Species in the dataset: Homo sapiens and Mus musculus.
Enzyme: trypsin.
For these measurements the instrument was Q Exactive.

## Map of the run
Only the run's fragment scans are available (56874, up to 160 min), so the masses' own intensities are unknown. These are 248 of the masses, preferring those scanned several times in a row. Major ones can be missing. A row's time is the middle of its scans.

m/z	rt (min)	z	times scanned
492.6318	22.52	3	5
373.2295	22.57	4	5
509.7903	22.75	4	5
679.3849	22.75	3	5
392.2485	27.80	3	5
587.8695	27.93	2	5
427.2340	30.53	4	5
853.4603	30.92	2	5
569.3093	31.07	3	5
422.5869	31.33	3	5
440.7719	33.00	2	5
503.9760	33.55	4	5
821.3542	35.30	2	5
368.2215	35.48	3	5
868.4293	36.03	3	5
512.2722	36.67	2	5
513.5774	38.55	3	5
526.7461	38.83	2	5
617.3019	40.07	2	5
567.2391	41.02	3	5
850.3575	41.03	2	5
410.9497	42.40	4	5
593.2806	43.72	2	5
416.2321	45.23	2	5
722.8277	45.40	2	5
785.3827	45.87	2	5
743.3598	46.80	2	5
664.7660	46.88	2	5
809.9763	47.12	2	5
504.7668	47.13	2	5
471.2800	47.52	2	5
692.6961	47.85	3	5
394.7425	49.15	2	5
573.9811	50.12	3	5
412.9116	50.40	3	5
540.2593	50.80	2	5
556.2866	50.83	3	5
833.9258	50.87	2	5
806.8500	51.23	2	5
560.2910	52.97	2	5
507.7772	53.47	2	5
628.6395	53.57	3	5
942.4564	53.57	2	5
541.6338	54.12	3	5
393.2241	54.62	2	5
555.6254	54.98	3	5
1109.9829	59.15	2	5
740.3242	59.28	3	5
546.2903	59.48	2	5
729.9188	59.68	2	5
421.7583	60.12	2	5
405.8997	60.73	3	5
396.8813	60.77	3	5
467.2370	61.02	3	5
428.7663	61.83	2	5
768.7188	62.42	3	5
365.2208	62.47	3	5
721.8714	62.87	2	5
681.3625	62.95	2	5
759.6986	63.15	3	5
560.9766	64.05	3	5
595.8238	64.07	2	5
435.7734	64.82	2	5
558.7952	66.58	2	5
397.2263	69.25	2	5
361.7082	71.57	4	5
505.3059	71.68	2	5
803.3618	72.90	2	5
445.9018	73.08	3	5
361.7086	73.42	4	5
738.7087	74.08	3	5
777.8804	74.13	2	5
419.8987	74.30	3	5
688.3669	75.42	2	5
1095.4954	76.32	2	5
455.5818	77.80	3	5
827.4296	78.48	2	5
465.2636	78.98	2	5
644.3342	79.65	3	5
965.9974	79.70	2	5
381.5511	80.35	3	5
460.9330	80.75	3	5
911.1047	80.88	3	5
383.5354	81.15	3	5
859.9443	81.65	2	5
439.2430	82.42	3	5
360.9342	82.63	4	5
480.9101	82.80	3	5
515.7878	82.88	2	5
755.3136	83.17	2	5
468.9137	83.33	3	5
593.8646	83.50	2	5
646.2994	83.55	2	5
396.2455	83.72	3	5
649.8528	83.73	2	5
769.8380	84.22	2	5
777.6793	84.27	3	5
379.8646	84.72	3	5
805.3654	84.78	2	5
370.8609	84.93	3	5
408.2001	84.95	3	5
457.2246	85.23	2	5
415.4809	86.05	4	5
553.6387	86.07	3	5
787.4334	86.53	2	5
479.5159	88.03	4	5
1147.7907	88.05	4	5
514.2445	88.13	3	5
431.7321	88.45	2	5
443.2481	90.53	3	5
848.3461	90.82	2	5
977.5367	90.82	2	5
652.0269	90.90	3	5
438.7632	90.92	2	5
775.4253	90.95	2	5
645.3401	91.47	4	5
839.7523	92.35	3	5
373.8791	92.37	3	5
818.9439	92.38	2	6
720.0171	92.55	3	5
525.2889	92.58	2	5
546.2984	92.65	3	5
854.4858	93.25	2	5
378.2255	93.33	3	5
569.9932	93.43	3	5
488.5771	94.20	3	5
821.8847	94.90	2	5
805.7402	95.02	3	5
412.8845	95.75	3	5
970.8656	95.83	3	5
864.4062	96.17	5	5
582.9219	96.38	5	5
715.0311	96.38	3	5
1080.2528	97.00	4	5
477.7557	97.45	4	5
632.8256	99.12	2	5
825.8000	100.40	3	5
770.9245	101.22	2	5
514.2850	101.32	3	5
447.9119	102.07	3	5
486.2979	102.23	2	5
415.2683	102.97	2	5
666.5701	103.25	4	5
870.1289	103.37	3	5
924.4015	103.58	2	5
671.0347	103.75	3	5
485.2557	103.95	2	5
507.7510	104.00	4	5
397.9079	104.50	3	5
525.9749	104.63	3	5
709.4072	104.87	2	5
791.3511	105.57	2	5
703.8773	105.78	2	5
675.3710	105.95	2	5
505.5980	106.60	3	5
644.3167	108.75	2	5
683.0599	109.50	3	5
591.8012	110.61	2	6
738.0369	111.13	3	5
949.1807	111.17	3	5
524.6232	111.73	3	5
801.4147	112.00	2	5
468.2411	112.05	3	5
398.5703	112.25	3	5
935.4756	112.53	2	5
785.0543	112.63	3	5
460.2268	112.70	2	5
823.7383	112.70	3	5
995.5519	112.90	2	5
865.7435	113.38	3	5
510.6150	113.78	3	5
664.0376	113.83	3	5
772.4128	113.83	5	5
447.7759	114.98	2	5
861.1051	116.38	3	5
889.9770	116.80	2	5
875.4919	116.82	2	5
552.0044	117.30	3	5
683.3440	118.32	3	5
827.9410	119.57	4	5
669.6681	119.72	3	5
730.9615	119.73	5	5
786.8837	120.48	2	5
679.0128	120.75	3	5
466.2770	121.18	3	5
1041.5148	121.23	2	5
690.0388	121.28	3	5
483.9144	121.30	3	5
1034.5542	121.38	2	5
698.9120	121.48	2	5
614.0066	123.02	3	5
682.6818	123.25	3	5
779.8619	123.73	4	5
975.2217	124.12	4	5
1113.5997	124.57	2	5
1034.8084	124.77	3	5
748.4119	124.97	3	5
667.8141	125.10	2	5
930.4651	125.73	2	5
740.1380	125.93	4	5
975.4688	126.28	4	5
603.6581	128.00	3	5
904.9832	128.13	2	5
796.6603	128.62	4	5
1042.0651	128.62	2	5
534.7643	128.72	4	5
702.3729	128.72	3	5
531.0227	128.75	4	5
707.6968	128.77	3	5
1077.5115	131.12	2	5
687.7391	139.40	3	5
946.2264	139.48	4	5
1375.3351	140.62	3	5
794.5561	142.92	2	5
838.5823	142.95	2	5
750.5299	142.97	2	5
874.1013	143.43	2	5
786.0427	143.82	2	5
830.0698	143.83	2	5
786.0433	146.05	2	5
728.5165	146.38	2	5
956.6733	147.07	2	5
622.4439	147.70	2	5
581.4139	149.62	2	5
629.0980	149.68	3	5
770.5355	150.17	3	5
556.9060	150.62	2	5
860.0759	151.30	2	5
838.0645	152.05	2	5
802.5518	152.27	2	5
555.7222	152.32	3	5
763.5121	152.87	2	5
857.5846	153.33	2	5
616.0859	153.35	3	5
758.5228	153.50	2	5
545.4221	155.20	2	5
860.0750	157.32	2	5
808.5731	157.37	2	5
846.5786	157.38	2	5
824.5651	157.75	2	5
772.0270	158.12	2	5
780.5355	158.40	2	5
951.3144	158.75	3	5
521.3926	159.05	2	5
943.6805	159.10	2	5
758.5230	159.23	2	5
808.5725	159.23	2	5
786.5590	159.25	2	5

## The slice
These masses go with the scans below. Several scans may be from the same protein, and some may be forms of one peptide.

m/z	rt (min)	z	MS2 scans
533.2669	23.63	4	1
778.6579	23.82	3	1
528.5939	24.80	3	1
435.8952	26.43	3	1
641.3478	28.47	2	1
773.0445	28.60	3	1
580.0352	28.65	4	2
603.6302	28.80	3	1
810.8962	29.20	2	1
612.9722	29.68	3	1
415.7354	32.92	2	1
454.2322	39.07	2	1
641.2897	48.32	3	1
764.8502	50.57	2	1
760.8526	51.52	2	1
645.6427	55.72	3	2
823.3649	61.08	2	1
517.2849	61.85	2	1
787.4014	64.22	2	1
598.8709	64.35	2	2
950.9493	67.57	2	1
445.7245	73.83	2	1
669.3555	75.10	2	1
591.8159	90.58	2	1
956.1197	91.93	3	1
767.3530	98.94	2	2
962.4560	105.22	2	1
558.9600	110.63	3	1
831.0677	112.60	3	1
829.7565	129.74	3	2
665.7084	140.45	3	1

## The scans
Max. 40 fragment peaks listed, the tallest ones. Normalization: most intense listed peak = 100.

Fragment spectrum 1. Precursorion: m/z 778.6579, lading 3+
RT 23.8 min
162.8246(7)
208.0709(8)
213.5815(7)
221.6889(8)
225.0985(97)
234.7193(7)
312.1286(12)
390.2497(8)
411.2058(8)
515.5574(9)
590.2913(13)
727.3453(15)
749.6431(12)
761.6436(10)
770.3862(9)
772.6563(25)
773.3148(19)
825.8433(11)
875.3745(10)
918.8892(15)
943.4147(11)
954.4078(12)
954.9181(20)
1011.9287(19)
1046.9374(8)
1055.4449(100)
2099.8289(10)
Fragment matches:
m/z 590.2913: y6
m/z 727.3453: y7 +H
m/z 943.4147: y9 +SE
m/z 825.8433: y16 2+
m/z 875.3745: y17 2+ +V
m/z 918.8892: y18 2+ +S
m/z 954.4078: y19 2+ +A
m/z 1011.9287: y20 2+ +D
m/z 1055.4449: y21 2+ +S
m/z 749.6431: y22 3+ +H
m/z 225.0985: b2 +SH
m/z 312.1286: b3 +S
m/z 1046.9374: y21-NH3 2+
m/z 772.6563: precursor-H2O 3+
m/z 954.9181: y19 2+ iso1
Suggested sequence: SHSDASVGSHSSTESEHGSSSPR, carrying a sodium ion in place of a proton (+21.982 Da) at an undetermined site
Probability: 40%
From: Dynamin-binding protein (DNMBP, Q6XZF7), if the peptide is right

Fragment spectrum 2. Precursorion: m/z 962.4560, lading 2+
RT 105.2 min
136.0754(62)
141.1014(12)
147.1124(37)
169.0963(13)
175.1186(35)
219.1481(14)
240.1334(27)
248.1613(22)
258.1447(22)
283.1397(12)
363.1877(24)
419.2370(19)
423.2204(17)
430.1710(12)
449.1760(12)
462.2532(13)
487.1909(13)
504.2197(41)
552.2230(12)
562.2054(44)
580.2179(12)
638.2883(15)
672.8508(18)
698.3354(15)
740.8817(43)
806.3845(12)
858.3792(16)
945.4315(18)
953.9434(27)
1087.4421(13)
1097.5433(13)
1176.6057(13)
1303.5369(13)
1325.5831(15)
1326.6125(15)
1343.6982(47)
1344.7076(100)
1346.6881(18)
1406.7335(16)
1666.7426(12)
Fragment matches:
m/z 147.1124: y1 +K
m/z 248.1613: y2 +T
m/z 363.1877: y3 +D
m/z 462.2532: y4 +V
m/z 1343.6982: y12
m/z 449.1760: b6
m/z 580.2179: b7 +M
m/z 562.2054: b7-H2O
m/z 552.2230: a7
m/z 283.1397: PAN internal
m/z 136.0754: imm. Y
m/z 1344.7076: y12 iso1
Suggested sequence: GGYGGGMPANVQMQLVDTK as its M+1 isotope
Probability: 70%
Runners-up: GGYGGGMPAN(deam)VQMQLVDTK [5%]
From: CDC42 small effector protein 2 (CDC42SE2, Q9NRR3), if the peptide is right

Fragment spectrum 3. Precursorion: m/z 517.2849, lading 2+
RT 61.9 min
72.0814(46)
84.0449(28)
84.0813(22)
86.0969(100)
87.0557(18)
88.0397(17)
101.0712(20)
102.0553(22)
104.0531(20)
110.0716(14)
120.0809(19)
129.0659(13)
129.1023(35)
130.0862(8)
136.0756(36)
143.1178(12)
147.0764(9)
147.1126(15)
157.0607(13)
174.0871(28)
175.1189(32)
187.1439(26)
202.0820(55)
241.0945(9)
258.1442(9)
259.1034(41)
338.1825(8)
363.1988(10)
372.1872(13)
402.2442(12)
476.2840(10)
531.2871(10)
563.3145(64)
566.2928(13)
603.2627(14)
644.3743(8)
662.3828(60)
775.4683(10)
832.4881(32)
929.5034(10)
Fragment matches:
m/z 175.1189: y1 +R
m/z 363.1988: y3 +TS
m/z 476.2840: y4 +I
m/z 563.3145: y5 +S
m/z 662.3828: y6 +V
m/z 775.4683: y7 +L
m/z 832.4881: y8 +G
m/z 202.0820: b2 +NS
m/z 259.1034: b3 +G
m/z 372.1872: b4 +L
m/z 644.3743: y6-H2O
m/z 241.0945: b3-H2O
m/z 87.0557: a1
m/z 174.0871: a2
m/z 258.1442: SGL internal
m/z 72.0814: imm. V
m/z 86.0969: imm. L/I
Suggested sequence: NSGLVSITSR
Probability: 99%
From: Nuclear pore complex protein Nup133 (NUP133, Q8WUM0)

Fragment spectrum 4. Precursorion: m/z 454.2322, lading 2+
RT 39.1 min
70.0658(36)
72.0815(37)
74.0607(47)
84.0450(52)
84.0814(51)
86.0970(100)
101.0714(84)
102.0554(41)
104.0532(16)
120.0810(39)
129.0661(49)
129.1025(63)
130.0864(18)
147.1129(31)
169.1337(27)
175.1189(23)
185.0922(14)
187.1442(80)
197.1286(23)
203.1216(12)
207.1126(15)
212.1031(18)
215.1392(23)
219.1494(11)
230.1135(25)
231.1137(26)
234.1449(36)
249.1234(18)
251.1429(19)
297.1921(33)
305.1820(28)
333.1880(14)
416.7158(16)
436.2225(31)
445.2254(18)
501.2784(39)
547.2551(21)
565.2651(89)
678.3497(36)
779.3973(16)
Fragment matches:
m/z 147.1129: y1 +K
m/z 234.1449: y2 +S
m/z 305.1820: y3 +A
m/z 436.2225: y4 +M
m/z 565.2651: y5 +E
m/z 678.3497: y6 +I
m/z 779.3973: y7 +T
m/z 129.0661: b2 +GA
m/z 230.1135: b3 +T
m/z 129.1025: y1-H2O
m/z 130.0864: y1-NH3
m/z 547.2551: y5-H2O
m/z 416.7158: y8-H2O 2+
m/z 212.1031: b3-H2O
m/z 101.0714: a2
m/z 445.2254: precursor-H2O 2+
m/z 187.1442: TI-CO internal
m/z 197.1286: TI-H2O internal
m/z 215.1392: TI internal
m/z 74.0607: imm. T
m/z 84.0450: imm. E-H2O
m/z 84.0814: imm. K-NH3
m/z 86.0970: imm. L/I
m/z 102.0554: imm. E
m/z 104.0532: imm. M
Suggested sequence: GATIEMASK
Probability: 99%
From: Rho GTPase-activating protein 12 (ARHGAP12, Q8IWW6)

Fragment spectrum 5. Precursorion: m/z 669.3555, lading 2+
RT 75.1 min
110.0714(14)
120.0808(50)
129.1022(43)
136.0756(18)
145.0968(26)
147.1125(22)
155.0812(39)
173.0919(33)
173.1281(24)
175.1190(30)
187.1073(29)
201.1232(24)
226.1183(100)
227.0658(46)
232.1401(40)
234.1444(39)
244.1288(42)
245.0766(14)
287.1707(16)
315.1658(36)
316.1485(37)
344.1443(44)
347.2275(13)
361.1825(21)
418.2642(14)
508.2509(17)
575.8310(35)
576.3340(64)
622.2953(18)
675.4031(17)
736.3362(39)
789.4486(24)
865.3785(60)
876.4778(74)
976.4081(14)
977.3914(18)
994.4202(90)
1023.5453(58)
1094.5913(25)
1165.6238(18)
Fragment matches:
m/z 147.1125: y1 +K
m/z 234.1444: y2 +S
m/z 347.2275: y3 +I
m/z 418.2642: y4 +A
m/z 576.3340: y6 +GT
m/z 675.4031: y7 +V
m/z 789.4486: y8 +N
m/z 876.4778: y9 +S
m/z 1023.5453: y10 +F
m/z 1094.5913: y11 +A
m/z 1165.6238: y12 +A
m/z 173.0919: b2 +AT
m/z 244.1288: b3 +A
m/z 315.1658: b4 +A
m/z 129.1022: y1-H2O
m/z 155.0812: b2-H2O
m/z 226.1183: b3-H2O
m/z 145.0968: a2
m/z 287.1707: a4
m/z 173.1281: IS-CO internal
m/z 201.1232: IS internal
m/z 120.0808: imm. F
Suggested sequence: ATAAFSNVGTAISK
Probability: 99%
From: Tumor protein D53 (TPD52L1, Q16890)

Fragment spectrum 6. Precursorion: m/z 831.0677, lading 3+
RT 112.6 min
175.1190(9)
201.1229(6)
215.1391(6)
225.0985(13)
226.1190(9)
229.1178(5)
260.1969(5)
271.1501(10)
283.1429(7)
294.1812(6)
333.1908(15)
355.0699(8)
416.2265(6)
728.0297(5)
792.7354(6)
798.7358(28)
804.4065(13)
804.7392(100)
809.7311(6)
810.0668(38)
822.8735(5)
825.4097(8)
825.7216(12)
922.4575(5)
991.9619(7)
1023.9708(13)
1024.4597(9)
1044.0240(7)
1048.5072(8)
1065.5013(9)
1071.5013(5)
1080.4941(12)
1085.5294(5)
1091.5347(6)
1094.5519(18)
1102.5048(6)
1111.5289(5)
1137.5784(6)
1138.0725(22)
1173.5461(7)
Fragment matches: nothing assigned
Suggested sequence: not identified

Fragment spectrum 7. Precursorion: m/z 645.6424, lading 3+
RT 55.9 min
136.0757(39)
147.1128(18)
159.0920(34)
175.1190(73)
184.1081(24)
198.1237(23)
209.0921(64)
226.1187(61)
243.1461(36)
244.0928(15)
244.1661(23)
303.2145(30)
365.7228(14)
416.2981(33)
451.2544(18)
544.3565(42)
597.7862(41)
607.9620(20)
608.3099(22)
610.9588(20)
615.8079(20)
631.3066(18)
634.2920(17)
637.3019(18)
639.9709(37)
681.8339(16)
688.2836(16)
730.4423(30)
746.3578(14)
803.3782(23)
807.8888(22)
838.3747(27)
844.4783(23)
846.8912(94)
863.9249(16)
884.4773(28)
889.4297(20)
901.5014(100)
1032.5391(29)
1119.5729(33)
Fragment matches:
m/z 175.1190: y1 +R
m/z 303.2145: y2 +K
m/z 416.2981: y3 +I
m/z 544.3565: y4 +Q
m/z 730.4423: y5 +W
m/z 365.7228: y5 2+
m/z 844.4783: y6 +N
m/z 901.5014: y7 +G
m/z 451.2544: y7 2+
m/z 1032.5391: y8 +M
m/z 1119.5729: y9 +S
m/z 681.8339: y11 2+ +DQ
m/z 746.3578: y12 2+ +E
m/z 803.3782: y13 2+ +N
m/z 846.8912: y14 2+ +S
m/z 243.1461: b2 +NK
m/z 688.2836: b6
m/z 884.4773: y7-NH3
m/z 615.8079: y10-NH3 2+
m/z 838.3747: y14-NH3 2+
m/z 226.1187: b2-NH3
m/z 639.9709: precursor-NH3 3+
m/z 244.0928: NE internal
m/z 159.0920: imm. W
Suggested sequence: NKSNEDQSMGNWQIKR
Probability: 99%
From: Prelamin-A/C (LMNA, P02545)

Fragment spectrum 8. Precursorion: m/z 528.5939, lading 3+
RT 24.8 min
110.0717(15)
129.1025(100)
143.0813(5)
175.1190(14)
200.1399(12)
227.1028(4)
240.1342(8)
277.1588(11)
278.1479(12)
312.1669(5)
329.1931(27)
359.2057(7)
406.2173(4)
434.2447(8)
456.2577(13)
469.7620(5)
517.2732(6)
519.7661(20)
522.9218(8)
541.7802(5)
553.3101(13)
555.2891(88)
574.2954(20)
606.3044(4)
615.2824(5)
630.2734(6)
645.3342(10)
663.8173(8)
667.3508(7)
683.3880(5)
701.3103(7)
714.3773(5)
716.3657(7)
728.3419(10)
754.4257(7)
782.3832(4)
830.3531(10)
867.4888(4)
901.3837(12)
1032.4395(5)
Fragment matches:
m/z 175.1190: y1 +R
m/z 329.1931: y3 +PG
m/z 555.2891: y5 +PE
m/z 278.1479: y5 2+
m/z 683.3880: y6 +K
m/z 754.4257: y7 +A
m/z 541.7802: y11 2+
m/z 606.3044: y12 2+ +E
m/z 663.8173: y13 2+ +D
m/z 728.3419: y14 2+ +E
m/z 630.2734: b6
m/z 701.3103: b7 +A
m/z 830.3531: b8 +E
m/z 901.3837: b9 +A
m/z 312.1669: y3-NH3
m/z 240.1342: b2-H2O
m/z 522.9218: precursor-NH3 3+
m/z 143.0813: AA internal
m/z 200.1399: AK internal
m/z 227.1028: PE internal
Suggested sequence: KEDEGAAEAKPEPGR
Probability: 99%
From: Serine/threonine-protein kinase WNK2 (WNK2, Q9Y3S1)
Probable second peptide in the scan: RGGEASGTSDGGPPPSR (3+), giving y3 359.2057, y4 456.2577, y5 553.3101, b7 615.2824, y7 667.3508, y8 782.3832, b12 1032.4395

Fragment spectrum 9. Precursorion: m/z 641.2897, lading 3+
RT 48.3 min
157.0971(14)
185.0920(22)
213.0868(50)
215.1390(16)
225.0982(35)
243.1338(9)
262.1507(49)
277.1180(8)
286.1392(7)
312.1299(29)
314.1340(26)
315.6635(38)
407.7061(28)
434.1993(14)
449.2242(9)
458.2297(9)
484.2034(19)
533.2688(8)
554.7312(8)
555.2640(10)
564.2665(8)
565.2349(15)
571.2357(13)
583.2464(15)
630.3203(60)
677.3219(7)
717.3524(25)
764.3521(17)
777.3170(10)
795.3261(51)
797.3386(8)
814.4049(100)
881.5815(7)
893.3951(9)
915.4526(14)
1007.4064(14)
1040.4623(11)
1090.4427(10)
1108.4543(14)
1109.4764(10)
Fragment matches:
m/z 262.1507: y2 +SR
m/z 434.1993: y4 +GD
m/z 533.2688: y5 +V
m/z 630.3203: y6 +P
m/z 315.6635: y6 2+
m/z 717.3524: y7 +S
m/z 814.4049: y8 +P
m/z 407.7061: y8 2+
m/z 915.4526: y9 +T
m/z 458.2297: y9 2+
m/z 564.2665: y11 2+ +PD
m/z 225.0982: b2 +SH
m/z 312.1299: b3 +S
m/z 583.2464: b6 +PSS
m/z 795.3261: b8 +PD
m/z 1007.4064: b10 +PD
m/z 1108.4543: b11 +T
m/z 554.7312: b11 2+
m/z 449.2242: y9-H2O 2+
m/z 555.2640: y11-H2O 2+
m/z 565.2349: b6-H2O
m/z 777.3170: b8-H2O
m/z 1090.4427: b11-H2O
m/z 157.0971: VG internal
m/z 185.0920: SP internal
m/z 213.0868: PD internal
m/z 286.1392: TPS internal
m/z 314.1340: PDT internal
m/z 484.2034: PSSPD internal
Suggested sequence: SHSPSSPDPDTPSPVGDSR
Probability: 99%
From: Stromal interaction molecule 1 (STIM1, Q13586)
Probable second peptide in the scan: ELFESSTNNNK (2+), giving b2 243.1338, y6 677.3219, y7 764.3521, y8 893.3951, y9 1040.4623

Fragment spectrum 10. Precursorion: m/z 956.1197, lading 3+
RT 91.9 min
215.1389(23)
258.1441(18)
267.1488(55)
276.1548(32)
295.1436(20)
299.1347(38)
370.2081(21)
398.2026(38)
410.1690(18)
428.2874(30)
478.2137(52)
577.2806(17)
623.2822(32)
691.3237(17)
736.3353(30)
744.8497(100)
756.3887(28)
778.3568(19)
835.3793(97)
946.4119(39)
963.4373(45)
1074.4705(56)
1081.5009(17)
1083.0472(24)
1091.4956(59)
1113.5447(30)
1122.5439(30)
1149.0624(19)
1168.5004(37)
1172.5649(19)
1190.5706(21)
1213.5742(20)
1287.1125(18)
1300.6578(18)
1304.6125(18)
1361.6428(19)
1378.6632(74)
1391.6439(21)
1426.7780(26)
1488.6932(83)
Fragment matches:
m/z 276.1548: y2 +EK
m/z 478.2137: y4 +SD
m/z 577.2806: y5 +V
m/z 691.3237: y6 +N
m/z 778.3568: y7 +S
m/z 835.3793: y8 +G
m/z 963.4373: y9 +Q
m/z 1091.4956: y10 +Q
m/z 1190.5706: y11 +V
m/z 1304.6125: y12 +N
m/z 1391.6439: y13 +S
m/z 1488.6932: y14 +P
m/z 744.8497: y14 2+
m/z 1122.5439: y21 2+
m/z 295.1436: b2 +FF
m/z 410.1690: b3 +D
m/z 623.2822: b5 +NV
m/z 1081.5009: b9
m/z 1378.6632: b12 +SPL
m/z 258.1441: y2-H2O
m/z 946.4119: y9-NH3
m/z 1074.4705: y10-NH3
m/z 1172.5649: y11-H2O
m/z 736.3353: y14-NH3 2+
m/z 1113.5447: y21-H2O 2+
m/z 1361.6428: b12-NH3
m/z 267.1488: a2
m/z 299.1347: PSN internal
m/z 398.2026: PSNV internal
Suggested sequence: FFDNVTNKDSPLPSNVQQGSNVSDEK
Probability: 99%
From: TBC1 domain family member 8B (TBC1D8B, Q0IIM8)

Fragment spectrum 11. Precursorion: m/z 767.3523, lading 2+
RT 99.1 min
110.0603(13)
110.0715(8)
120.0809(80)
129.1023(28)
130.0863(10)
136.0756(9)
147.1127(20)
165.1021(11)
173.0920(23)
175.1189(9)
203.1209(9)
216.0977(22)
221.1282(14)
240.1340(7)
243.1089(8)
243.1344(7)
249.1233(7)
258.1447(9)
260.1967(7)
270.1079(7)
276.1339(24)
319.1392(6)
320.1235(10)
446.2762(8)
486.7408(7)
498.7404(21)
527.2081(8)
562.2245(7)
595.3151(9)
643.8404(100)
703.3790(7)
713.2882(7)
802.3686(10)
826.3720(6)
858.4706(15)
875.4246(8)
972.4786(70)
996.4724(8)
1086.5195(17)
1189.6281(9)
Fragment matches:
m/z 147.1127: y1 +K
m/z 260.1967: y2 +L
m/z 446.2762: y3 +W
m/z 703.3790: y5 +QE
m/z 875.4246: y7 +GD
m/z 972.4786: y8 +P
m/z 486.7408: y8 2+
m/z 1086.5195: y9 +N
m/z 320.1235: b3 +GDF
m/z 562.2245: b5 +QN
m/z 129.1023: y1-H2O
m/z 130.0863: y1-NH3
m/z 270.1079: PGD internal
m/z 527.2081: PGDQE internal
m/z 713.2882: PGDQEW internal
m/z 120.0809: imm. F
Suggested sequence: GDFQNPGDQEWLK
Probability: 99%
From: a variant or close relative of Rho GTPase-activating protein 12 (ARHGAP12, Q8IWW6)

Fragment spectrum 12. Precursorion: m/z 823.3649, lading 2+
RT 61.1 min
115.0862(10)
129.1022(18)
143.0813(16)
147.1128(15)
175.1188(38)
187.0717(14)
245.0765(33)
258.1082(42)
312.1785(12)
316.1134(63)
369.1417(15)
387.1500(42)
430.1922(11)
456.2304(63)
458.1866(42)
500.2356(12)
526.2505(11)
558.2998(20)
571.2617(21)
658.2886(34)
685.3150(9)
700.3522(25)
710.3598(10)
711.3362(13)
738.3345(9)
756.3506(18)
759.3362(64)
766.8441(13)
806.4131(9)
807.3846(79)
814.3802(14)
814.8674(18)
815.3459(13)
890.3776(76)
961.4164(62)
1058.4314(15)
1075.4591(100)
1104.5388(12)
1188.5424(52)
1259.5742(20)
Fragment matches:
m/z 175.1188: y1 +R
m/z 312.1785: y2 +H
m/z 456.2304: y4 +GS
m/z 658.2886: y6 +SN(deam)
m/z 759.3362: y7 +T
m/z 890.3776: y8 +M
m/z 961.4164: y9 +A
m/z 1188.5424: y11 +LN
m/z 1259.5742: y12 +A
m/z 143.0813: b2 +AA
m/z 258.1082: b3 +D
m/z 387.1500: b4 +E
m/z 458.1866: b5 +A
m/z 685.3150: b7 +LN
m/z 756.3506: b8 +A
m/z 369.1417: b4-H2O
m/z 738.3345: b8-H2O
m/z 115.0862: a2
m/z 430.1922: a5
m/z 187.0717: AD internal
m/z 245.0765: DE internal
m/z 316.1134: ADE internal
Suggested sequence: AADEALNAMTSN(deam)GSHR
Probability: 99%
From: Stromal interaction molecule 1 (STIM1, Q13586)

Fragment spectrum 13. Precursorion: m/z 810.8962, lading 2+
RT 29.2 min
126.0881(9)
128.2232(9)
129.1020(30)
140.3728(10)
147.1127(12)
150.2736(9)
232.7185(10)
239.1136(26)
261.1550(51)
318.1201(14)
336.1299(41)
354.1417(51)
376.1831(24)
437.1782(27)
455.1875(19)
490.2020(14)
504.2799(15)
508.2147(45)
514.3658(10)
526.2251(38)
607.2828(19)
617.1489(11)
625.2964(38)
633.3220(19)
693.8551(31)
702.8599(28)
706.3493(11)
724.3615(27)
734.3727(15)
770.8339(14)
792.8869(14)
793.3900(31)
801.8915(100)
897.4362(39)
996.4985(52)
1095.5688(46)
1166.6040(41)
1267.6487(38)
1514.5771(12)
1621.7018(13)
Fragment matches:
m/z 147.1127: y1 +K
m/z 261.1550: y2 +N
m/z 376.1831: y3 +D
m/z 504.2799: y4 +K
m/z 633.3220: y5 +E
m/z 734.3727: y6 +T
m/z 897.4362: y7 +Y
m/z 996.4985: y8 +V
m/z 1095.5688: y9 +V
m/z 1166.6040: y10 +A
m/z 1267.6487: y11 +T
m/z 702.8599: y12 2+ +H
m/z 354.1417: b3 +ESH
m/z 455.1875: b4 +T
m/z 526.2251: b5 +A
m/z 625.2964: b6 +V
m/z 724.3615: b7 +V
m/z 129.1020: y1-H2O
m/z 693.8551: y12-H2O 2+
m/z 336.1299: b3-H2O
m/z 437.1782: b4-H2O
m/z 508.2147: b5-H2O
m/z 607.2828: b6-H2O
m/z 706.3493: b7-H2O
m/z 801.8915: precursor-H2O 2+
m/z 239.1136: HT internal
Suggested sequence: ESHTAVVYTEKDNK
Probability: 99%
From: Host cell factor 1 (HCFC1, P51610)

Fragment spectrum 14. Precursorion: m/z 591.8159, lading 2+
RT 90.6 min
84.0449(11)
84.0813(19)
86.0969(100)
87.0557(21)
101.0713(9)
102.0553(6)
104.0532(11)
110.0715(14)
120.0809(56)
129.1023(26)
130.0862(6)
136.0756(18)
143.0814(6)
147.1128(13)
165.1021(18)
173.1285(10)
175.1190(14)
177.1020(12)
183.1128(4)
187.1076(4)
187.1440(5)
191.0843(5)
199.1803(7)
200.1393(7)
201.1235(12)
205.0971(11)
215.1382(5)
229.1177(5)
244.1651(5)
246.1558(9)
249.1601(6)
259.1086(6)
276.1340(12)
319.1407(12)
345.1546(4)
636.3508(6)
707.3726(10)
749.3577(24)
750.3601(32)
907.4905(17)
Fragment matches:
m/z 147.1128: y1 +K
m/z 707.3726: y7
m/z 907.4905: y9 +SI
m/z 276.1340: b2 +FQ
m/z 129.1023: y1-H2O
m/z 130.0862: y1-NH3
m/z 259.1086: b2-NH3
m/z 345.1546: b3-H2O
m/z 173.1285: SI-CO internal
m/z 183.1128: SI-H2O internal
m/z 201.1235: SI internal
m/z 84.0449: imm. Q-NH3
m/z 84.0813: imm. K-NH3
m/z 86.0969: imm. L/I
m/z 101.0713: imm. Q
m/z 104.0532: imm. M
m/z 120.0809: imm. F
Suggested sequence: FQSIAGLSTMK
Probability: 90%
From: Structural maintenance of chromosomes protein 6 (SMC6, Q96SB8)

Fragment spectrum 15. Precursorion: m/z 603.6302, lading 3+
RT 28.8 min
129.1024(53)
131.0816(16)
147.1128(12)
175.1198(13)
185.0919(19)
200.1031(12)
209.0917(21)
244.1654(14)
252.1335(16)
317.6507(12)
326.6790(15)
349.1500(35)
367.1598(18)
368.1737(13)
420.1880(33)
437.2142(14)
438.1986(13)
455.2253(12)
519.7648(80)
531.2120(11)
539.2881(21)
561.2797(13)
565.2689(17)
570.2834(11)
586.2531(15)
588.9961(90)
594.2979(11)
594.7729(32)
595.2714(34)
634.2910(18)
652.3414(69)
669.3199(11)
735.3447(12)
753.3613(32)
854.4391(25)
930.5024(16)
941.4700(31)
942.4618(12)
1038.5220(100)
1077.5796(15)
Fragment matches:
m/z 147.1128: y1 +K
m/z 244.1654: y2 +P
m/z 652.3414: y6
m/z 854.4391: y8 +TT
m/z 941.4700: y9 +S
m/z 1038.5220: y10 +P
m/z 519.7648: y10 2+
m/z 570.2834: y11 2+ +T
m/z 455.2253: b5
m/z 129.1024: y1-H2O
m/z 561.2797: y11-H2O 2+
m/z 669.3199: y13-NH3 2+
m/z 209.0917: b2-NH3
m/z 367.1598: b4-NH3
m/z 437.2142: b5-H2O
m/z 438.1986: b5-NH3
m/z 565.2689: b6-H2O
m/z 185.0919: PS internal
m/z 200.1031: AQ internal
Suggested sequence: QPASAQSTPSTTPHSSPK
Probability: 90%
From: Putative monooxygenase p33MONOX (KIAA1191, Q96A73)

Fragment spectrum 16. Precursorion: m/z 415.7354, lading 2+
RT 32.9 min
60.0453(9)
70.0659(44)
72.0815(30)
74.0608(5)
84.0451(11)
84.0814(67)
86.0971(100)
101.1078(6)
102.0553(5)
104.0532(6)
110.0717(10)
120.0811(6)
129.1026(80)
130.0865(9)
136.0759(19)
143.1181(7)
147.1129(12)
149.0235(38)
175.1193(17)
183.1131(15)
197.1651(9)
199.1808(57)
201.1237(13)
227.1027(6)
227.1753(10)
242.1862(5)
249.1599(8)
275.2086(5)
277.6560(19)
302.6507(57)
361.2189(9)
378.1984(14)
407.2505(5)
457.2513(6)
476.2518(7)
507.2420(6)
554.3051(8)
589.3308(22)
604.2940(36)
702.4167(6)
Fragment matches:
m/z 147.1129: y1 +K
m/z 378.1984: y4 +SSG
m/z 507.2420: y5 +E
m/z 604.2940: y6 +P
m/z 302.6507: y6 2+
m/z 227.1753: b2 +LI
m/z 129.1026: y1-H2O
m/z 130.0865: y1-NH3
m/z 199.1808: a2
m/z 227.1027: PE internal
m/z 60.0453: imm. S
m/z 70.0659: imm. P
m/z 84.0451: imm. E-H2O
m/z 84.0814: imm. K-NH3
m/z 86.0971: imm. L/I
m/z 101.1078: imm. K
m/z 102.0553: imm. E
Suggested sequence: LIPESSGK
Probability: 99%
From: Nuclear pore complex protein Nup133 (NUP133, Q8WUM0)

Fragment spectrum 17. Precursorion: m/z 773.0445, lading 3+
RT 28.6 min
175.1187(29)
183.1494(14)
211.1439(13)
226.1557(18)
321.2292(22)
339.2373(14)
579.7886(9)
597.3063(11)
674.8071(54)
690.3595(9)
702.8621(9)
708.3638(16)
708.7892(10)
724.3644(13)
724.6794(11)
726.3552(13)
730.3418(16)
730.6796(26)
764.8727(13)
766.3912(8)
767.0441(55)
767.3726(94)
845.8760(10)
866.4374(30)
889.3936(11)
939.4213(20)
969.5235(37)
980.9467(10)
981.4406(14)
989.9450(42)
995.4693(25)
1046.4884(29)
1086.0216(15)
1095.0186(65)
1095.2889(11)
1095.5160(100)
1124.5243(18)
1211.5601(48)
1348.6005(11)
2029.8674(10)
Fragment matches:
m/z 175.1187: y1 +R
m/z 708.3638: y7
m/z 866.4374: y9 +GT
m/z 995.4693: y10 +E
m/z 1124.5243: y11 +E
m/z 1211.5601: y12 +S
m/z 1348.6005: y13 +H
m/z 674.8071: y13 2+
m/z 939.4213: y18 2+
m/z 989.9450: y19 2+ +T
m/z 1046.4884: y20 2+ +L
m/z 1095.0186: y21 2+ +P
m/z 730.3418: y21 3+
m/z 226.1557: b2 +KP
m/z 339.2373: b3 +L
m/z 969.5235: b9
m/z 597.3063: b11 2+ +HS
m/z 726.3552: b13 2+ +EE
m/z 690.3595: y7-H2O
m/z 980.9467: y19-H2O 2+
m/z 981.4406: y19-NH3 2+
m/z 1086.0216: y21-H2O 2+
m/z 321.2292: b3-H2O
m/z 767.0441: precursor-H2O 3+
m/z 767.3726: precursor-NH3 3+
m/z 183.1494: PL-CO internal
m/z 211.1439: PL internal
m/z 730.6796: y21 3+ iso1
m/z 1095.5160: y21 2+ iso1
Suggested sequence: KPLTTSGFHHSEEGTSSSGSKR
Probability: 99%
From: Centrosomal protein of 170 kDa (CEP170, Q5SW79)

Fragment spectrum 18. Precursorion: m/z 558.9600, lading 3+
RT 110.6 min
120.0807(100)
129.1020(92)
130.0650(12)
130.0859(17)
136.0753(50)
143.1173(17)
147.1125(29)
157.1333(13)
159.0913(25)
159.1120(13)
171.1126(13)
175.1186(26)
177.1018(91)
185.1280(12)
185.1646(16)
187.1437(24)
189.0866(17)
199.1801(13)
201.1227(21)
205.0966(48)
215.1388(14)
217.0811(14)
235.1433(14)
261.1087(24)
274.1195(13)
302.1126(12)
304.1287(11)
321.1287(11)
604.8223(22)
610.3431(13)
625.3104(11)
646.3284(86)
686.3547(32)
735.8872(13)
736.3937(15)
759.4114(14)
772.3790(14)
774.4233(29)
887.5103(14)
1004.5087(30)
Fragment matches:
m/z 175.1186: y1 +R
m/z 646.3284: y5
m/z 774.4233: y6 +K
m/z 887.5103: y7 +L
m/z 604.8223: y10 2+ +SSF
m/z 686.3547: y11 2+ +Y
m/z 735.8872: y12 2+ +V
m/z 205.0966: b2 +GF
m/z 177.1018: a2
m/z 120.0807: imm. F
m/z 136.0753: imm. Y
m/z 736.3937: y12 2+ iso1
Suggested sequence: GFVYSSFLKPYNPR
Probability: 99%
From: Dynamin-binding protein (DNMBP, Q6XZF7)

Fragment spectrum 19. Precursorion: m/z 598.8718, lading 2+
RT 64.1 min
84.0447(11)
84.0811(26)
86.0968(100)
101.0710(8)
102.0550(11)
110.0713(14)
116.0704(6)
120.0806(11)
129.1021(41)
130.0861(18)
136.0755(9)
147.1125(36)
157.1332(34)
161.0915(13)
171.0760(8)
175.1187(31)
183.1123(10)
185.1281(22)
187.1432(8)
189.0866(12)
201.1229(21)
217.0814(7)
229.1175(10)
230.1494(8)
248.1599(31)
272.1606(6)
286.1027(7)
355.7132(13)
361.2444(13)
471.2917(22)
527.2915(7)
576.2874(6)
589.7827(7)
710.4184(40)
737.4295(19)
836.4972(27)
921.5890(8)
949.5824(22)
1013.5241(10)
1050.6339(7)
Fragment matches:
m/z 147.1125: y1 +K
m/z 248.1599: y2 +T
m/z 361.2444: y3 +L
m/z 527.2915: b4
m/z 737.4295: b6 +PI
m/z 836.4972: b7 +V
m/z 949.5824: b8 +L
m/z 1050.6339: b9 +T
m/z 129.1021: y1-H2O
m/z 130.0861: y1-NH3
m/z 230.1494: y2-H2O
m/z 921.5890: a8
m/z 84.0447: imm. E-H2O
m/z 84.0811: imm. K-NH3
m/z 86.0968: imm. L/I
m/z 101.0710: imm. Q
m/z 102.0550: imm. E
Suggested sequence: RLQEPIVLTK
Probability: 99%
From: Rho GTPase-activating protein 12 (ARHGAP12, Q8IWW6)
Probable second peptide in the scan: ALSTDPAAPNLK (2+), giving b2 185.1281, b3 272.1606, y4 471.2917, y7 710.4184, y10 1013.5241

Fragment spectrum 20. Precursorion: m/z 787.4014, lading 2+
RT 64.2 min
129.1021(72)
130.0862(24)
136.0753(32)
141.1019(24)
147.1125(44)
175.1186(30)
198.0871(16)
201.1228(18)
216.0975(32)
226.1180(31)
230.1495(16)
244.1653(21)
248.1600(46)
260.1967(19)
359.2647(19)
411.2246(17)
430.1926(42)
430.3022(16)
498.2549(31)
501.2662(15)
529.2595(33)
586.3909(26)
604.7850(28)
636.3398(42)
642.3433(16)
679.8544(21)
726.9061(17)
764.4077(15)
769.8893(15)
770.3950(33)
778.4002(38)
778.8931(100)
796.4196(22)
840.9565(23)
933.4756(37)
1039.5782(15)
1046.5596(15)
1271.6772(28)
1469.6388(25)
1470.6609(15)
Fragment matches:
m/z 147.1125: y1 +K
m/z 248.1600: y2 +T
m/z 411.2246: y3 +Y
m/z 498.2549: y4 +S
m/z 796.4196: y7 +NLA
m/z 933.4756: y8 +H
m/z 1046.5596: y9 +L
m/z 1271.6772: y11 +PQ
m/z 636.3398: y11 2+
m/z 679.8544: y12 2+ +S
m/z 216.0975: b2 +QS
m/z 129.1021: y1-H2O
m/z 130.0862: y1-NH3
m/z 230.1495: y2-H2O
m/z 198.0871: b2-H2O
m/z 778.4002: precursor-H2O 2+
m/z 778.8931: precursor-NH3 2+
m/z 226.1180: PQ internal
m/z 136.0753: imm. Y
Suggested sequence: QSSPQLHNLASYTK
Probability: 99%
From: Dynamin-binding protein (DNMBP, Q6XZF7)

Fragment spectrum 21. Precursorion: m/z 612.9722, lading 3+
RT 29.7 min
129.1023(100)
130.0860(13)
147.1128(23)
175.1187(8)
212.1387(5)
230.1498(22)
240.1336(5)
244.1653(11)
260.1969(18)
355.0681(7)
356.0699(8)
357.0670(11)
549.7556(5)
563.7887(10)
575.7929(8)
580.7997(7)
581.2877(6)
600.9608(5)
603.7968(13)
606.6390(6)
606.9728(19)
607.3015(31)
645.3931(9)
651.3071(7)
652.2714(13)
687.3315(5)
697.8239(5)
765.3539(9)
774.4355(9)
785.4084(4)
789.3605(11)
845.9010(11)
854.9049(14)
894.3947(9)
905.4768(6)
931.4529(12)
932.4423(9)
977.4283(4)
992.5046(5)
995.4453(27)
Fragment matches:
m/z 147.1128: y1 +K
m/z 905.4768: y8
m/z 992.5046: y9 +S
m/z 575.7929: y11 2+ +GT
m/z 687.3315: b6
m/z 845.9010: b16 2+
m/z 129.1023: y1-H2O
m/z 130.0860: y1-NH3
m/z 606.9728: precursor-H2O 3+
m/z 607.3015: precursor-NH3 3+
Suggested sequence: NDKSEIGTSSLNRNSSK
Probability: 90%
From: Terminal uridylyltransferase 4 (Tut4, B2RX14, Mus musculus)
Probable second peptide in the scan: TKTEISEM(ox)NR (2+), giving y1 175.1187, b2 230.1498, y5 652.2714, y6 765.3539, y7 894.3947, y8 995.4453

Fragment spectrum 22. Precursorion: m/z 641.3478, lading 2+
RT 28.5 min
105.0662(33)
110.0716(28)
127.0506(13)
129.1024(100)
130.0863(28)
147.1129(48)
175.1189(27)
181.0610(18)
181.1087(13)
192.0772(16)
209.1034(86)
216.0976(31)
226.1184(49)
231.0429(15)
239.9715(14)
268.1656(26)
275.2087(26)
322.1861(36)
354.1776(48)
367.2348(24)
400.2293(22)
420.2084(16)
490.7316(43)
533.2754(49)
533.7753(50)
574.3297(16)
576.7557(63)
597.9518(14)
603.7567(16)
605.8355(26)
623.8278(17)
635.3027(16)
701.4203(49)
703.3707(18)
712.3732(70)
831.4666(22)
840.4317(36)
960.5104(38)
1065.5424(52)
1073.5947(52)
Fragment matches:
m/z 175.1189: y1 +R
m/z 574.3297: y5
m/z 703.3707: y6 +E
m/z 831.4666: y7 +K
m/z 960.5104: y8 +E
m/z 1073.5947: y9 +L
m/z 605.8355: y10 2+ +H
m/z 209.1034: b2 +AH
m/z 322.1861: b3 +L
m/z 181.1087: a2
m/z 110.0716: imm. H
Suggested sequence: AHLEKESIAQR
Probability: 99%
From: Dolichyl-phosphate beta-glucosyltransferase (ALG5, Q9Y673)

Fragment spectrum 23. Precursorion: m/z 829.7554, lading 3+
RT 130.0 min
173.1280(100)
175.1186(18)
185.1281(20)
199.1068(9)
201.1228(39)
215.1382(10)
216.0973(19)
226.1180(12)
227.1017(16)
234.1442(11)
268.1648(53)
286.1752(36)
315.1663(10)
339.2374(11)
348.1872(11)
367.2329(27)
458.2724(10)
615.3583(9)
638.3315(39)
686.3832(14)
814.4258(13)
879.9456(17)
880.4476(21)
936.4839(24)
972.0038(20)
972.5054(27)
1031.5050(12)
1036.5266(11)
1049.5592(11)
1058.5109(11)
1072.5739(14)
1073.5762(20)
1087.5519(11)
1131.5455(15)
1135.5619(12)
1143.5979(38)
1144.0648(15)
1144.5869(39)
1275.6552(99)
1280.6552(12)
Fragment matches:
m/z 234.1442: y2 +SK
m/z 348.1872: y3 +N
m/z 1143.5979: y10
m/z 1280.6552: y11 +H
m/z 814.4258: y14 2+ +TVF
m/z 879.9456: y15 2+ +M
m/z 936.4839: y16 2+ +L
m/z 972.0038: y17 2+ +A
m/z 1036.5266: y18 2+ +E
m/z 1144.0648: y20 2+ +NT
m/z 201.1228: b2 +TV
m/z 315.1663: b3 +N
m/z 1135.5619: y20-NH3 2+
m/z 173.1280: a2
m/z 880.4476: y15 2+ iso1
m/z 972.5054: y17 2+ iso1
Suggested sequence: TVNTEALMTVFHPQNLETLNSK
Probability: 99%
From: TBC1 domain family member 8B (TBC1D8B, Q0IIM8)

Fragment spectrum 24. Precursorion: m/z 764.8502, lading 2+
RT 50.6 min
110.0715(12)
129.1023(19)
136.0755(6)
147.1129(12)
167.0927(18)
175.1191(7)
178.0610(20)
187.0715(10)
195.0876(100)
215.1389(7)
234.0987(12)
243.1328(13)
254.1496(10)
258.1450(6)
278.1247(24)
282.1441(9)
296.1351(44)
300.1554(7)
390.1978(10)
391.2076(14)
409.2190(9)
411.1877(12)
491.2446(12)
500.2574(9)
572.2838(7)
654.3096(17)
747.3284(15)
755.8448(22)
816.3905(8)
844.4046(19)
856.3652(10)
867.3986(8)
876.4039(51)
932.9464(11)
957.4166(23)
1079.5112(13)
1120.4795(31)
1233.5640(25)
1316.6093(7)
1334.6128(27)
Fragment matches:
m/z 147.1129: y1 +K
m/z 390.1978: y3 +NE
m/z 491.2446: y4 +T
m/z 654.3096: y5 +Y
m/z 856.3652: y7 +SD
m/z 957.4166: y8 +T
m/z 1120.4795: y9 +Y
m/z 1233.5640: y10 +L
m/z 1334.6128: y11 +T
m/z 195.0876: b2 +GH
m/z 296.1351: b3 +T
m/z 409.2190: b4 +L
m/z 572.2838: b5 +Y
m/z 129.1023: y1-H2O
m/z 258.1450: y2-H2O
m/z 1316.6093: y11-H2O
m/z 278.1247: b3-H2O
m/z 391.2076: b4-H2O
m/z 167.0927: a2
m/z 755.8448: precursor-H2O 2+
m/z 215.1389: TL internal
m/z 110.0715: imm. H
m/z 136.0755: imm. Y
Suggested sequence: GHTLYTSDYTNEK
Probability: 99%
From: Rho GTPase-activating protein 12 (ARHGAP12, Q8IWW6)

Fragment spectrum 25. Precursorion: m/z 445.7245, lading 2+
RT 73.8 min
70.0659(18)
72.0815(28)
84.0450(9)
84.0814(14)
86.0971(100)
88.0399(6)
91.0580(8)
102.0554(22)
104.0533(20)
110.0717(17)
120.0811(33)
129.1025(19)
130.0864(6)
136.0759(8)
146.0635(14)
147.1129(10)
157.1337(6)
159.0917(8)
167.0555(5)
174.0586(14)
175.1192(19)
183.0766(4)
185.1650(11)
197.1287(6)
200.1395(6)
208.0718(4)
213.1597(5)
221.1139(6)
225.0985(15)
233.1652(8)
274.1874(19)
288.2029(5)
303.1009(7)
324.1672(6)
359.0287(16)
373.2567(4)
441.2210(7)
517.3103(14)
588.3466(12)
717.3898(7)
Fragment matches:
m/z 175.1192: y1 +R
m/z 274.1874: y2 +V
m/z 373.2567: y3 +V
m/z 517.3103: y5 +GS
m/z 588.3466: y6 +A
m/z 717.3898: y7 +E
m/z 174.0586: b1 +(ac)-M
m/z 303.1009: b2 +E
m/z 146.0635: a1
m/z 72.0815: imm. V
m/z 84.0450: imm. E-H2O
m/z 102.0554: imm. E
m/z 104.0533: imm. M
Suggested sequence: (ac)-MEAGSVVR
Probability: 99%
From: Dynamin-binding protein (DNMBP, Q6XZF7)

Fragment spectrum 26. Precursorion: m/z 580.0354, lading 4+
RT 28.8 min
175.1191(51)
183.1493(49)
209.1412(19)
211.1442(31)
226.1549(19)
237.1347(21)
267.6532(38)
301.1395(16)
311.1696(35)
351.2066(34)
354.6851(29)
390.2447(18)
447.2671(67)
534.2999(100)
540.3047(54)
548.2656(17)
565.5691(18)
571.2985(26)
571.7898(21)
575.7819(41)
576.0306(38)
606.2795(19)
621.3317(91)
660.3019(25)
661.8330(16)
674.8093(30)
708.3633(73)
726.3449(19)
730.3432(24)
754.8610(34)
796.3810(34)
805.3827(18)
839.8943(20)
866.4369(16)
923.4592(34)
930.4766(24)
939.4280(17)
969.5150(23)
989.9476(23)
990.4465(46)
The same neutral mass as scan 17, at another charge and at about the same time. Recurring here: that scan's b13 2+, y1, y7, y9, y13 2+, y18 2+, y19 2+ and y21 3+.
Fragment matches:
m/z 175.1191: y1 +R
m/z 390.2447: y3 +SK
m/z 447.2671: y4 +G
m/z 534.2999: y5 +S
m/z 267.6532: y5 2+
m/z 621.3317: y6 +S
m/z 311.1696: y6 2+
m/z 708.3633: y7 +S
m/z 354.6851: y7 2+
m/z 866.4369: y9 +GT
m/z 606.2795: y12 2+ +SEE
m/z 674.8093: y13 2+ +H
m/z 939.4280: y18 2+
m/z 989.9476: y19 2+ +T
m/z 660.3019: y19 3+
m/z 730.3432: y21 3+ +PL
m/z 226.1549: b2 +KP
m/z 969.5150: b9
m/z 661.8330: b12 2+ +HSE
m/z 726.3449: b13 2+ +E
m/z 754.8610: b14 2+ +G
m/z 805.3827: b15 2+ +T
m/z 796.3810: b15-H2O 2+
m/z 839.8943: b16-H2O 2+
m/z 575.7819: precursor-NH3 4+
m/z 183.1493: PL-CO internal
m/z 211.1442: PL internal
m/z 576.0306: precursor-NH3 4+ iso1
m/z 990.4465: y19 2+ iso1
Suggested sequence: KPLTTSGFHHSEEGTSSSGSKR
Probability: 99%
From: Centrosomal protein of 170 kDa (CEP170, Q5SW79)

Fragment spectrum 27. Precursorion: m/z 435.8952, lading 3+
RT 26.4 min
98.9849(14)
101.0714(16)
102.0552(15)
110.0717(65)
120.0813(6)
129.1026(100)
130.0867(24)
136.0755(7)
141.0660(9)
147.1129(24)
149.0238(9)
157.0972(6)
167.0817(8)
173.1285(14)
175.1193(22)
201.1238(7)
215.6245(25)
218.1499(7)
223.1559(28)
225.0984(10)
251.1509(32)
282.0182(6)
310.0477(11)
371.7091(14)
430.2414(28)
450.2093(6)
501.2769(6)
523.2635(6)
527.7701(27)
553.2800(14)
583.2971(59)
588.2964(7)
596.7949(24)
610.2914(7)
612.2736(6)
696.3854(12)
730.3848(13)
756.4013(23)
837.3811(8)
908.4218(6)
Fragment matches:
m/z 175.1193: y1 +R
m/z 583.2971: y5
m/z 696.3854: y6 +L
m/z 553.2800: y10 2+
m/z 596.7949: y11 2+ +S
m/z 201.1238: b2 +IS
m/z 610.2914: b6
m/z 173.1285: a2
m/z 101.0714: imm. Q
m/z 110.0717: imm. H
Suggested sequence: ISSGQHLPHSSR
Probability: 85%
From: Actin remodeling regulator NHS (NHS, Q6T4R5)

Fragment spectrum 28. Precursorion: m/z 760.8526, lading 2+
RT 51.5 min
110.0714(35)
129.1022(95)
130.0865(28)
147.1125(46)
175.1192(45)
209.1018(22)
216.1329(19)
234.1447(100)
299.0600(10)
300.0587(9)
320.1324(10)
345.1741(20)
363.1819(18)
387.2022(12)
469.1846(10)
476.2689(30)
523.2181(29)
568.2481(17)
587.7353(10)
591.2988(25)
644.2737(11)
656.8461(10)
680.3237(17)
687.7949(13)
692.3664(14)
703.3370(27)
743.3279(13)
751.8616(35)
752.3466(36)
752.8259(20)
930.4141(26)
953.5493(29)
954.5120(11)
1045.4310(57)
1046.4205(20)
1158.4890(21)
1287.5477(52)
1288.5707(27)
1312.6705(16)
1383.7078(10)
Fragment matches:
m/z 147.1125: y1 +K
m/z 234.1447: y2 +S
m/z 363.1819: y3 +E
m/z 476.2689: y4 +I
m/z 591.2988: y5 +D
m/z 703.3370: y11 2+
m/z 930.4141: b7
m/z 1045.4310: b8 +D
m/z 523.2181: b8 2+
m/z 1287.5477: b10 +IE
m/z 644.2737: b10 2+
m/z 687.7949: b11 2+ +S
m/z 129.1022: y1-H2O
m/z 130.0865: y1-NH3
m/z 345.1741: y3-H2O
m/z 216.1329: a2
m/z 752.3466: precursor-NH3 2+
Suggested sequence: DKDRNWDDIESK
Probability: 99%
From: Centrosomal protein of 170 kDa (CEP170, Q5SW79) (or a close relative)

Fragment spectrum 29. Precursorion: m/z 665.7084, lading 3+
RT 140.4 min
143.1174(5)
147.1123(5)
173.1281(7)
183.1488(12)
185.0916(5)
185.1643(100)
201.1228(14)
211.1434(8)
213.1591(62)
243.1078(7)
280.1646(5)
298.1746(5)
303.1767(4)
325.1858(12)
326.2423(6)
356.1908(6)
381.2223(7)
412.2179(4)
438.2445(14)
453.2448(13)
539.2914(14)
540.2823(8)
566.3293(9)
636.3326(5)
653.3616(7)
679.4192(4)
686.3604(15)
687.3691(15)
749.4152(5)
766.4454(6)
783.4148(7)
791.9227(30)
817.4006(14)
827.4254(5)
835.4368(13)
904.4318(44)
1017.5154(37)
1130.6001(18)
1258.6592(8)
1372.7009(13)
Fragment matches:
m/z 147.1123: y1 +K
m/z 381.2223: y3 +PH
m/z 438.2445: y4 +G
m/z 539.2914: y5 +T
m/z 686.3604: y6 +F
m/z 817.4006: y7 +M
m/z 904.4318: y8 +S
m/z 1017.5154: y9 +L
m/z 1130.6001: y10 +L
m/z 1258.6592: y11 +Q
m/z 1372.7009: y12 +N
m/z 791.9227: y14 2+ +PL
m/z 835.4368: y15 2+ +S
m/z 213.1591: b2 +LV
m/z 326.2423: b3 +I
m/z 783.4148: y14-NH3 2+
m/z 185.1643: a2
m/z 173.1281: IS-CO internal
m/z 183.1488: PL-CO internal
m/z 185.0916: SP internal
m/z 201.1228: IS internal
m/z 211.1434: PL internal
m/z 243.1078: NQ internal
m/z 280.1646: ISP-H2O internal
m/z 298.1746: ISP internal
m/z 325.1858: PLN internal
m/z 356.1908: LNQ internal
m/z 412.2179: SPLN internal
m/z 453.2448: PLNQ internal
m/z 566.3293: PLNQL internal
Suggested sequence: LVISPLNQLLSMFTGPHK
Probability: 99%
From: Dynamin-binding protein (DNMBP, Q6XZF7)

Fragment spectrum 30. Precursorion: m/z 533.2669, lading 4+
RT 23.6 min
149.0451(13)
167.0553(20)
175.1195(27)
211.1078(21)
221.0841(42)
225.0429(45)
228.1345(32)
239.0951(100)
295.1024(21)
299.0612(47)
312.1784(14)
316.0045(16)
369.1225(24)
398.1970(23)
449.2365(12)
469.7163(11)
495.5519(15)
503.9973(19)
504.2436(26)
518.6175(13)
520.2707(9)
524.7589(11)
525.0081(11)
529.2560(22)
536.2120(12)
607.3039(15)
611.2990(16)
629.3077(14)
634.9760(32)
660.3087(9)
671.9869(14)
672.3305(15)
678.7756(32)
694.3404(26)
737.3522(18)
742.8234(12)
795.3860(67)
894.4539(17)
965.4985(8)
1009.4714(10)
Fragment matches:
m/z 175.1195: y1 +R
m/z 312.1784: y2 +H
m/z 449.2365: y3 +H
m/z 520.2707: y4 +A
m/z 607.3039: y5 +S
m/z 694.3404: y6 +S
m/z 795.3860: y7 +T
m/z 398.1970: y7 2+
m/z 894.4539: y8 +V
m/z 965.4985: y9 +A
m/z 737.3522: y13 2+
m/z 611.2990: y16 3+ +TEK
m/z 634.9760: y17 3+ +A
m/z 228.1345: b2 +VQ
m/z 529.2560: b5 +ATE
m/z 660.3087: y12-NH3 2+
m/z 211.1078: b2-NH3
Suggested sequence: VQATEKHQDQAVTSSAHHR
Probability: 99%
From: Centrosomal protein of 170 kDa (CEP170, Q5SW79)

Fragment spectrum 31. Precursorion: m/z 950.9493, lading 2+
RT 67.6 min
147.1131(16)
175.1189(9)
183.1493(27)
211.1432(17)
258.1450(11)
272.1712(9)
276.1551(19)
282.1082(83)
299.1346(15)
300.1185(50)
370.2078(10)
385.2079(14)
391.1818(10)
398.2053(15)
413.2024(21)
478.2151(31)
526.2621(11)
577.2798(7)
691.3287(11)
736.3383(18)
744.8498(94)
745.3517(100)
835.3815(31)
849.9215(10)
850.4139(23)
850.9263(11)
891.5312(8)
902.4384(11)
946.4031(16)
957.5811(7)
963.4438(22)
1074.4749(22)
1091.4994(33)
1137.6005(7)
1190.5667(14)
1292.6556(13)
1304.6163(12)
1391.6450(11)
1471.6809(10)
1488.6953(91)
Relative to scan 10, this peptide measures about 965.45 Da lighter. Shared peaks include that scan's y8, y9, y10, y11, y12, y13, y14 and y14 2+. Moved by the same mass: scan 10's b12 to 413.2024 (b4 here).
Fragment matches:
m/z 147.1131: y1 +K
m/z 276.1551: y2 +E
m/z 391.1818: y3 +D
m/z 478.2151: y4 +S
m/z 577.2798: y5 +V
m/z 691.3287: y6 +N
m/z 835.3815: y8 +GS
m/z 963.4438: y9 +Q
m/z 1091.4994: y10 +Q
m/z 1190.5667: y11 +V
m/z 1304.6163: y12 +N
m/z 1391.6450: y13 +S
m/z 1488.6953: y14 +P
m/z 744.8498: y14 2+
m/z 849.9215: y16 2+ +PL
m/z 300.1185: b3 +DSP
m/z 413.2024: b4 +L
m/z 258.1450: y2-H2O
m/z 946.4031: y9-NH3
m/z 1074.4749: y10-NH3
m/z 1471.6809: y14-NH3
m/z 736.3383: y14-NH3 2+
m/z 282.1082: b3-H2O
m/z 385.2079: a4
m/z 183.1493: PL-CO internal
m/z 211.1432: PL internal
m/z 299.1346: PSN internal
m/z 398.2053: PSNV internal
m/z 526.2621: PSNVQ internal
m/z 745.3517: y14 2+ iso1
Suggested sequence: DSPLPSNVQQGSNVSDEK
Probability: 99%
From: TBC1 domain family member 8B (TBC1D8B, Q0IIM8)

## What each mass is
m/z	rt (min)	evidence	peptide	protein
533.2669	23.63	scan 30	VQATEKHQDQAVTSSAHHR	CEP170
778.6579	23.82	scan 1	SHSDASVGSHSSTESEHGSSSPR + a sodium ion in place of a proton (+21.982 Da) (site open) (only a guess)	DNMBP, if the peptide is right
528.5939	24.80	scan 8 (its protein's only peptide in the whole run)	KEDEGAAEAKPEPGR	WNK2 (rests on one peptide)
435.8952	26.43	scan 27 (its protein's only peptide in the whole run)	ISSGQHLPHSSR	NHS (rests on one peptide)
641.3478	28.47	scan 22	AHLEKESIAQR	ALG5
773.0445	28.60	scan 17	KPLTTSGFHHSEEGTSSSGSKR	CEP170
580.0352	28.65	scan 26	KPLTTSGFHHSEEGTSSSGSKR	CEP170
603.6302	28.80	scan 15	QPASAQSTPSTTPHSSPK	KIAA1191
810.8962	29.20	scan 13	ESHTAVVYTEKDNK	HCFC1
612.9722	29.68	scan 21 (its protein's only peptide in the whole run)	NDKSEIGTSSLNRNSSK	Tut4 (rests on one peptide)
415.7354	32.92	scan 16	LIPESSGK	NUP133
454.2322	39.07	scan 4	GATIEMASK	ARHGAP12
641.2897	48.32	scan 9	SHSPSSPDPDTPSPVGDSR	STIM1
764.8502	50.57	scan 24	GHTLYTSDYTNEK	ARHGAP12
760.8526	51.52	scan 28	DKDRNWDDIESK	CEP170 (or a close relative)
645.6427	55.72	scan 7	NKSNEDQSMGNWQIKR	LMNA
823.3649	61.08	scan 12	AADEALNAMTSN(deam)GSHR	STIM1
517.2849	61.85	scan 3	NSGLVSITSR	NUP133
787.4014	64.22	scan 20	QSSPQLHNLASYTK	DNMBP
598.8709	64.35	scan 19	RLQEPIVLTK	ARHGAP12
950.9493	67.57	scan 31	DSPLPSNVQQGSNVSDEK	TBC1D8B
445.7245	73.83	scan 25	(ac)-MEAGSVVR	DNMBP
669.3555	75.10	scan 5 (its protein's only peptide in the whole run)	ATAAFSNVGTAISK	TPD52L1 (rests on one peptide)
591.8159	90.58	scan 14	FQSIAGLSTMK	SMC6
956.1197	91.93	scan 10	FFDNVTNKDSPLPSNVQQGSNVSDEK	TBC1D8B
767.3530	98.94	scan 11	GDFQNPGDQEWLK	a variant or close relative of ARHGAP12
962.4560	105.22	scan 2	GGYGGGMPANVQMQLVDTK as its M+1 isotope (uncertain)	CDC42SE2, if the peptide is right
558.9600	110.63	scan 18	GFVYSSFLKPYNPR	DNMBP
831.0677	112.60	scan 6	unassigned	-
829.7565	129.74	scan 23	TVNTEALMTVFHPQNLETLNSK	TBC1D8B
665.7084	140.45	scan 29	LVISPLNQLLSMFTGPHK	DNMBP

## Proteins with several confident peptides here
- Scans 3 and 16: 2 peptides of Nuclear pore complex protein Nup133 (NUP133, Q8WUM0). These scans cover residues 232-239 and 467-476 of its 1156 residues.
- Scans 4, 11, 19 and 24: 4 peptides of Rho GTPase-activating protein 12 (ARHGAP12, Q8IWW6) or of its close relatives.
- Scans 9 and 12: 2 peptides of Stromal interaction molecule 1 (STIM1, Q13586). These scans cover residues 543-558 and 616-634 of its 685 residues.
- Scans 10, 23 and 31: 3 peptides of TBC1 domain family member 8B (TBC1D8B, Q0IIM8). These scans cover residues 429-450 and 709-734 of its 1120 residues.
- Scans 17, 26, 28 and 30: 3 peptides of Centrosomal protein of 170 kDa (CEP170, Q5SW79). These scans cover residues 413-431, 561-582 and 1445-1456 of its 1584 residues. 1 of the peptides could also come from a close relative.
- Scans 18, 20, 25 and 29: 4 peptides of Dynamin-binding protein (DNMBP, Q6XZF7). These scans cover residues 1-8, 494-507, 1102-1119 and 1336-1349 of its 1577 residues. Scan 1 may belong here too.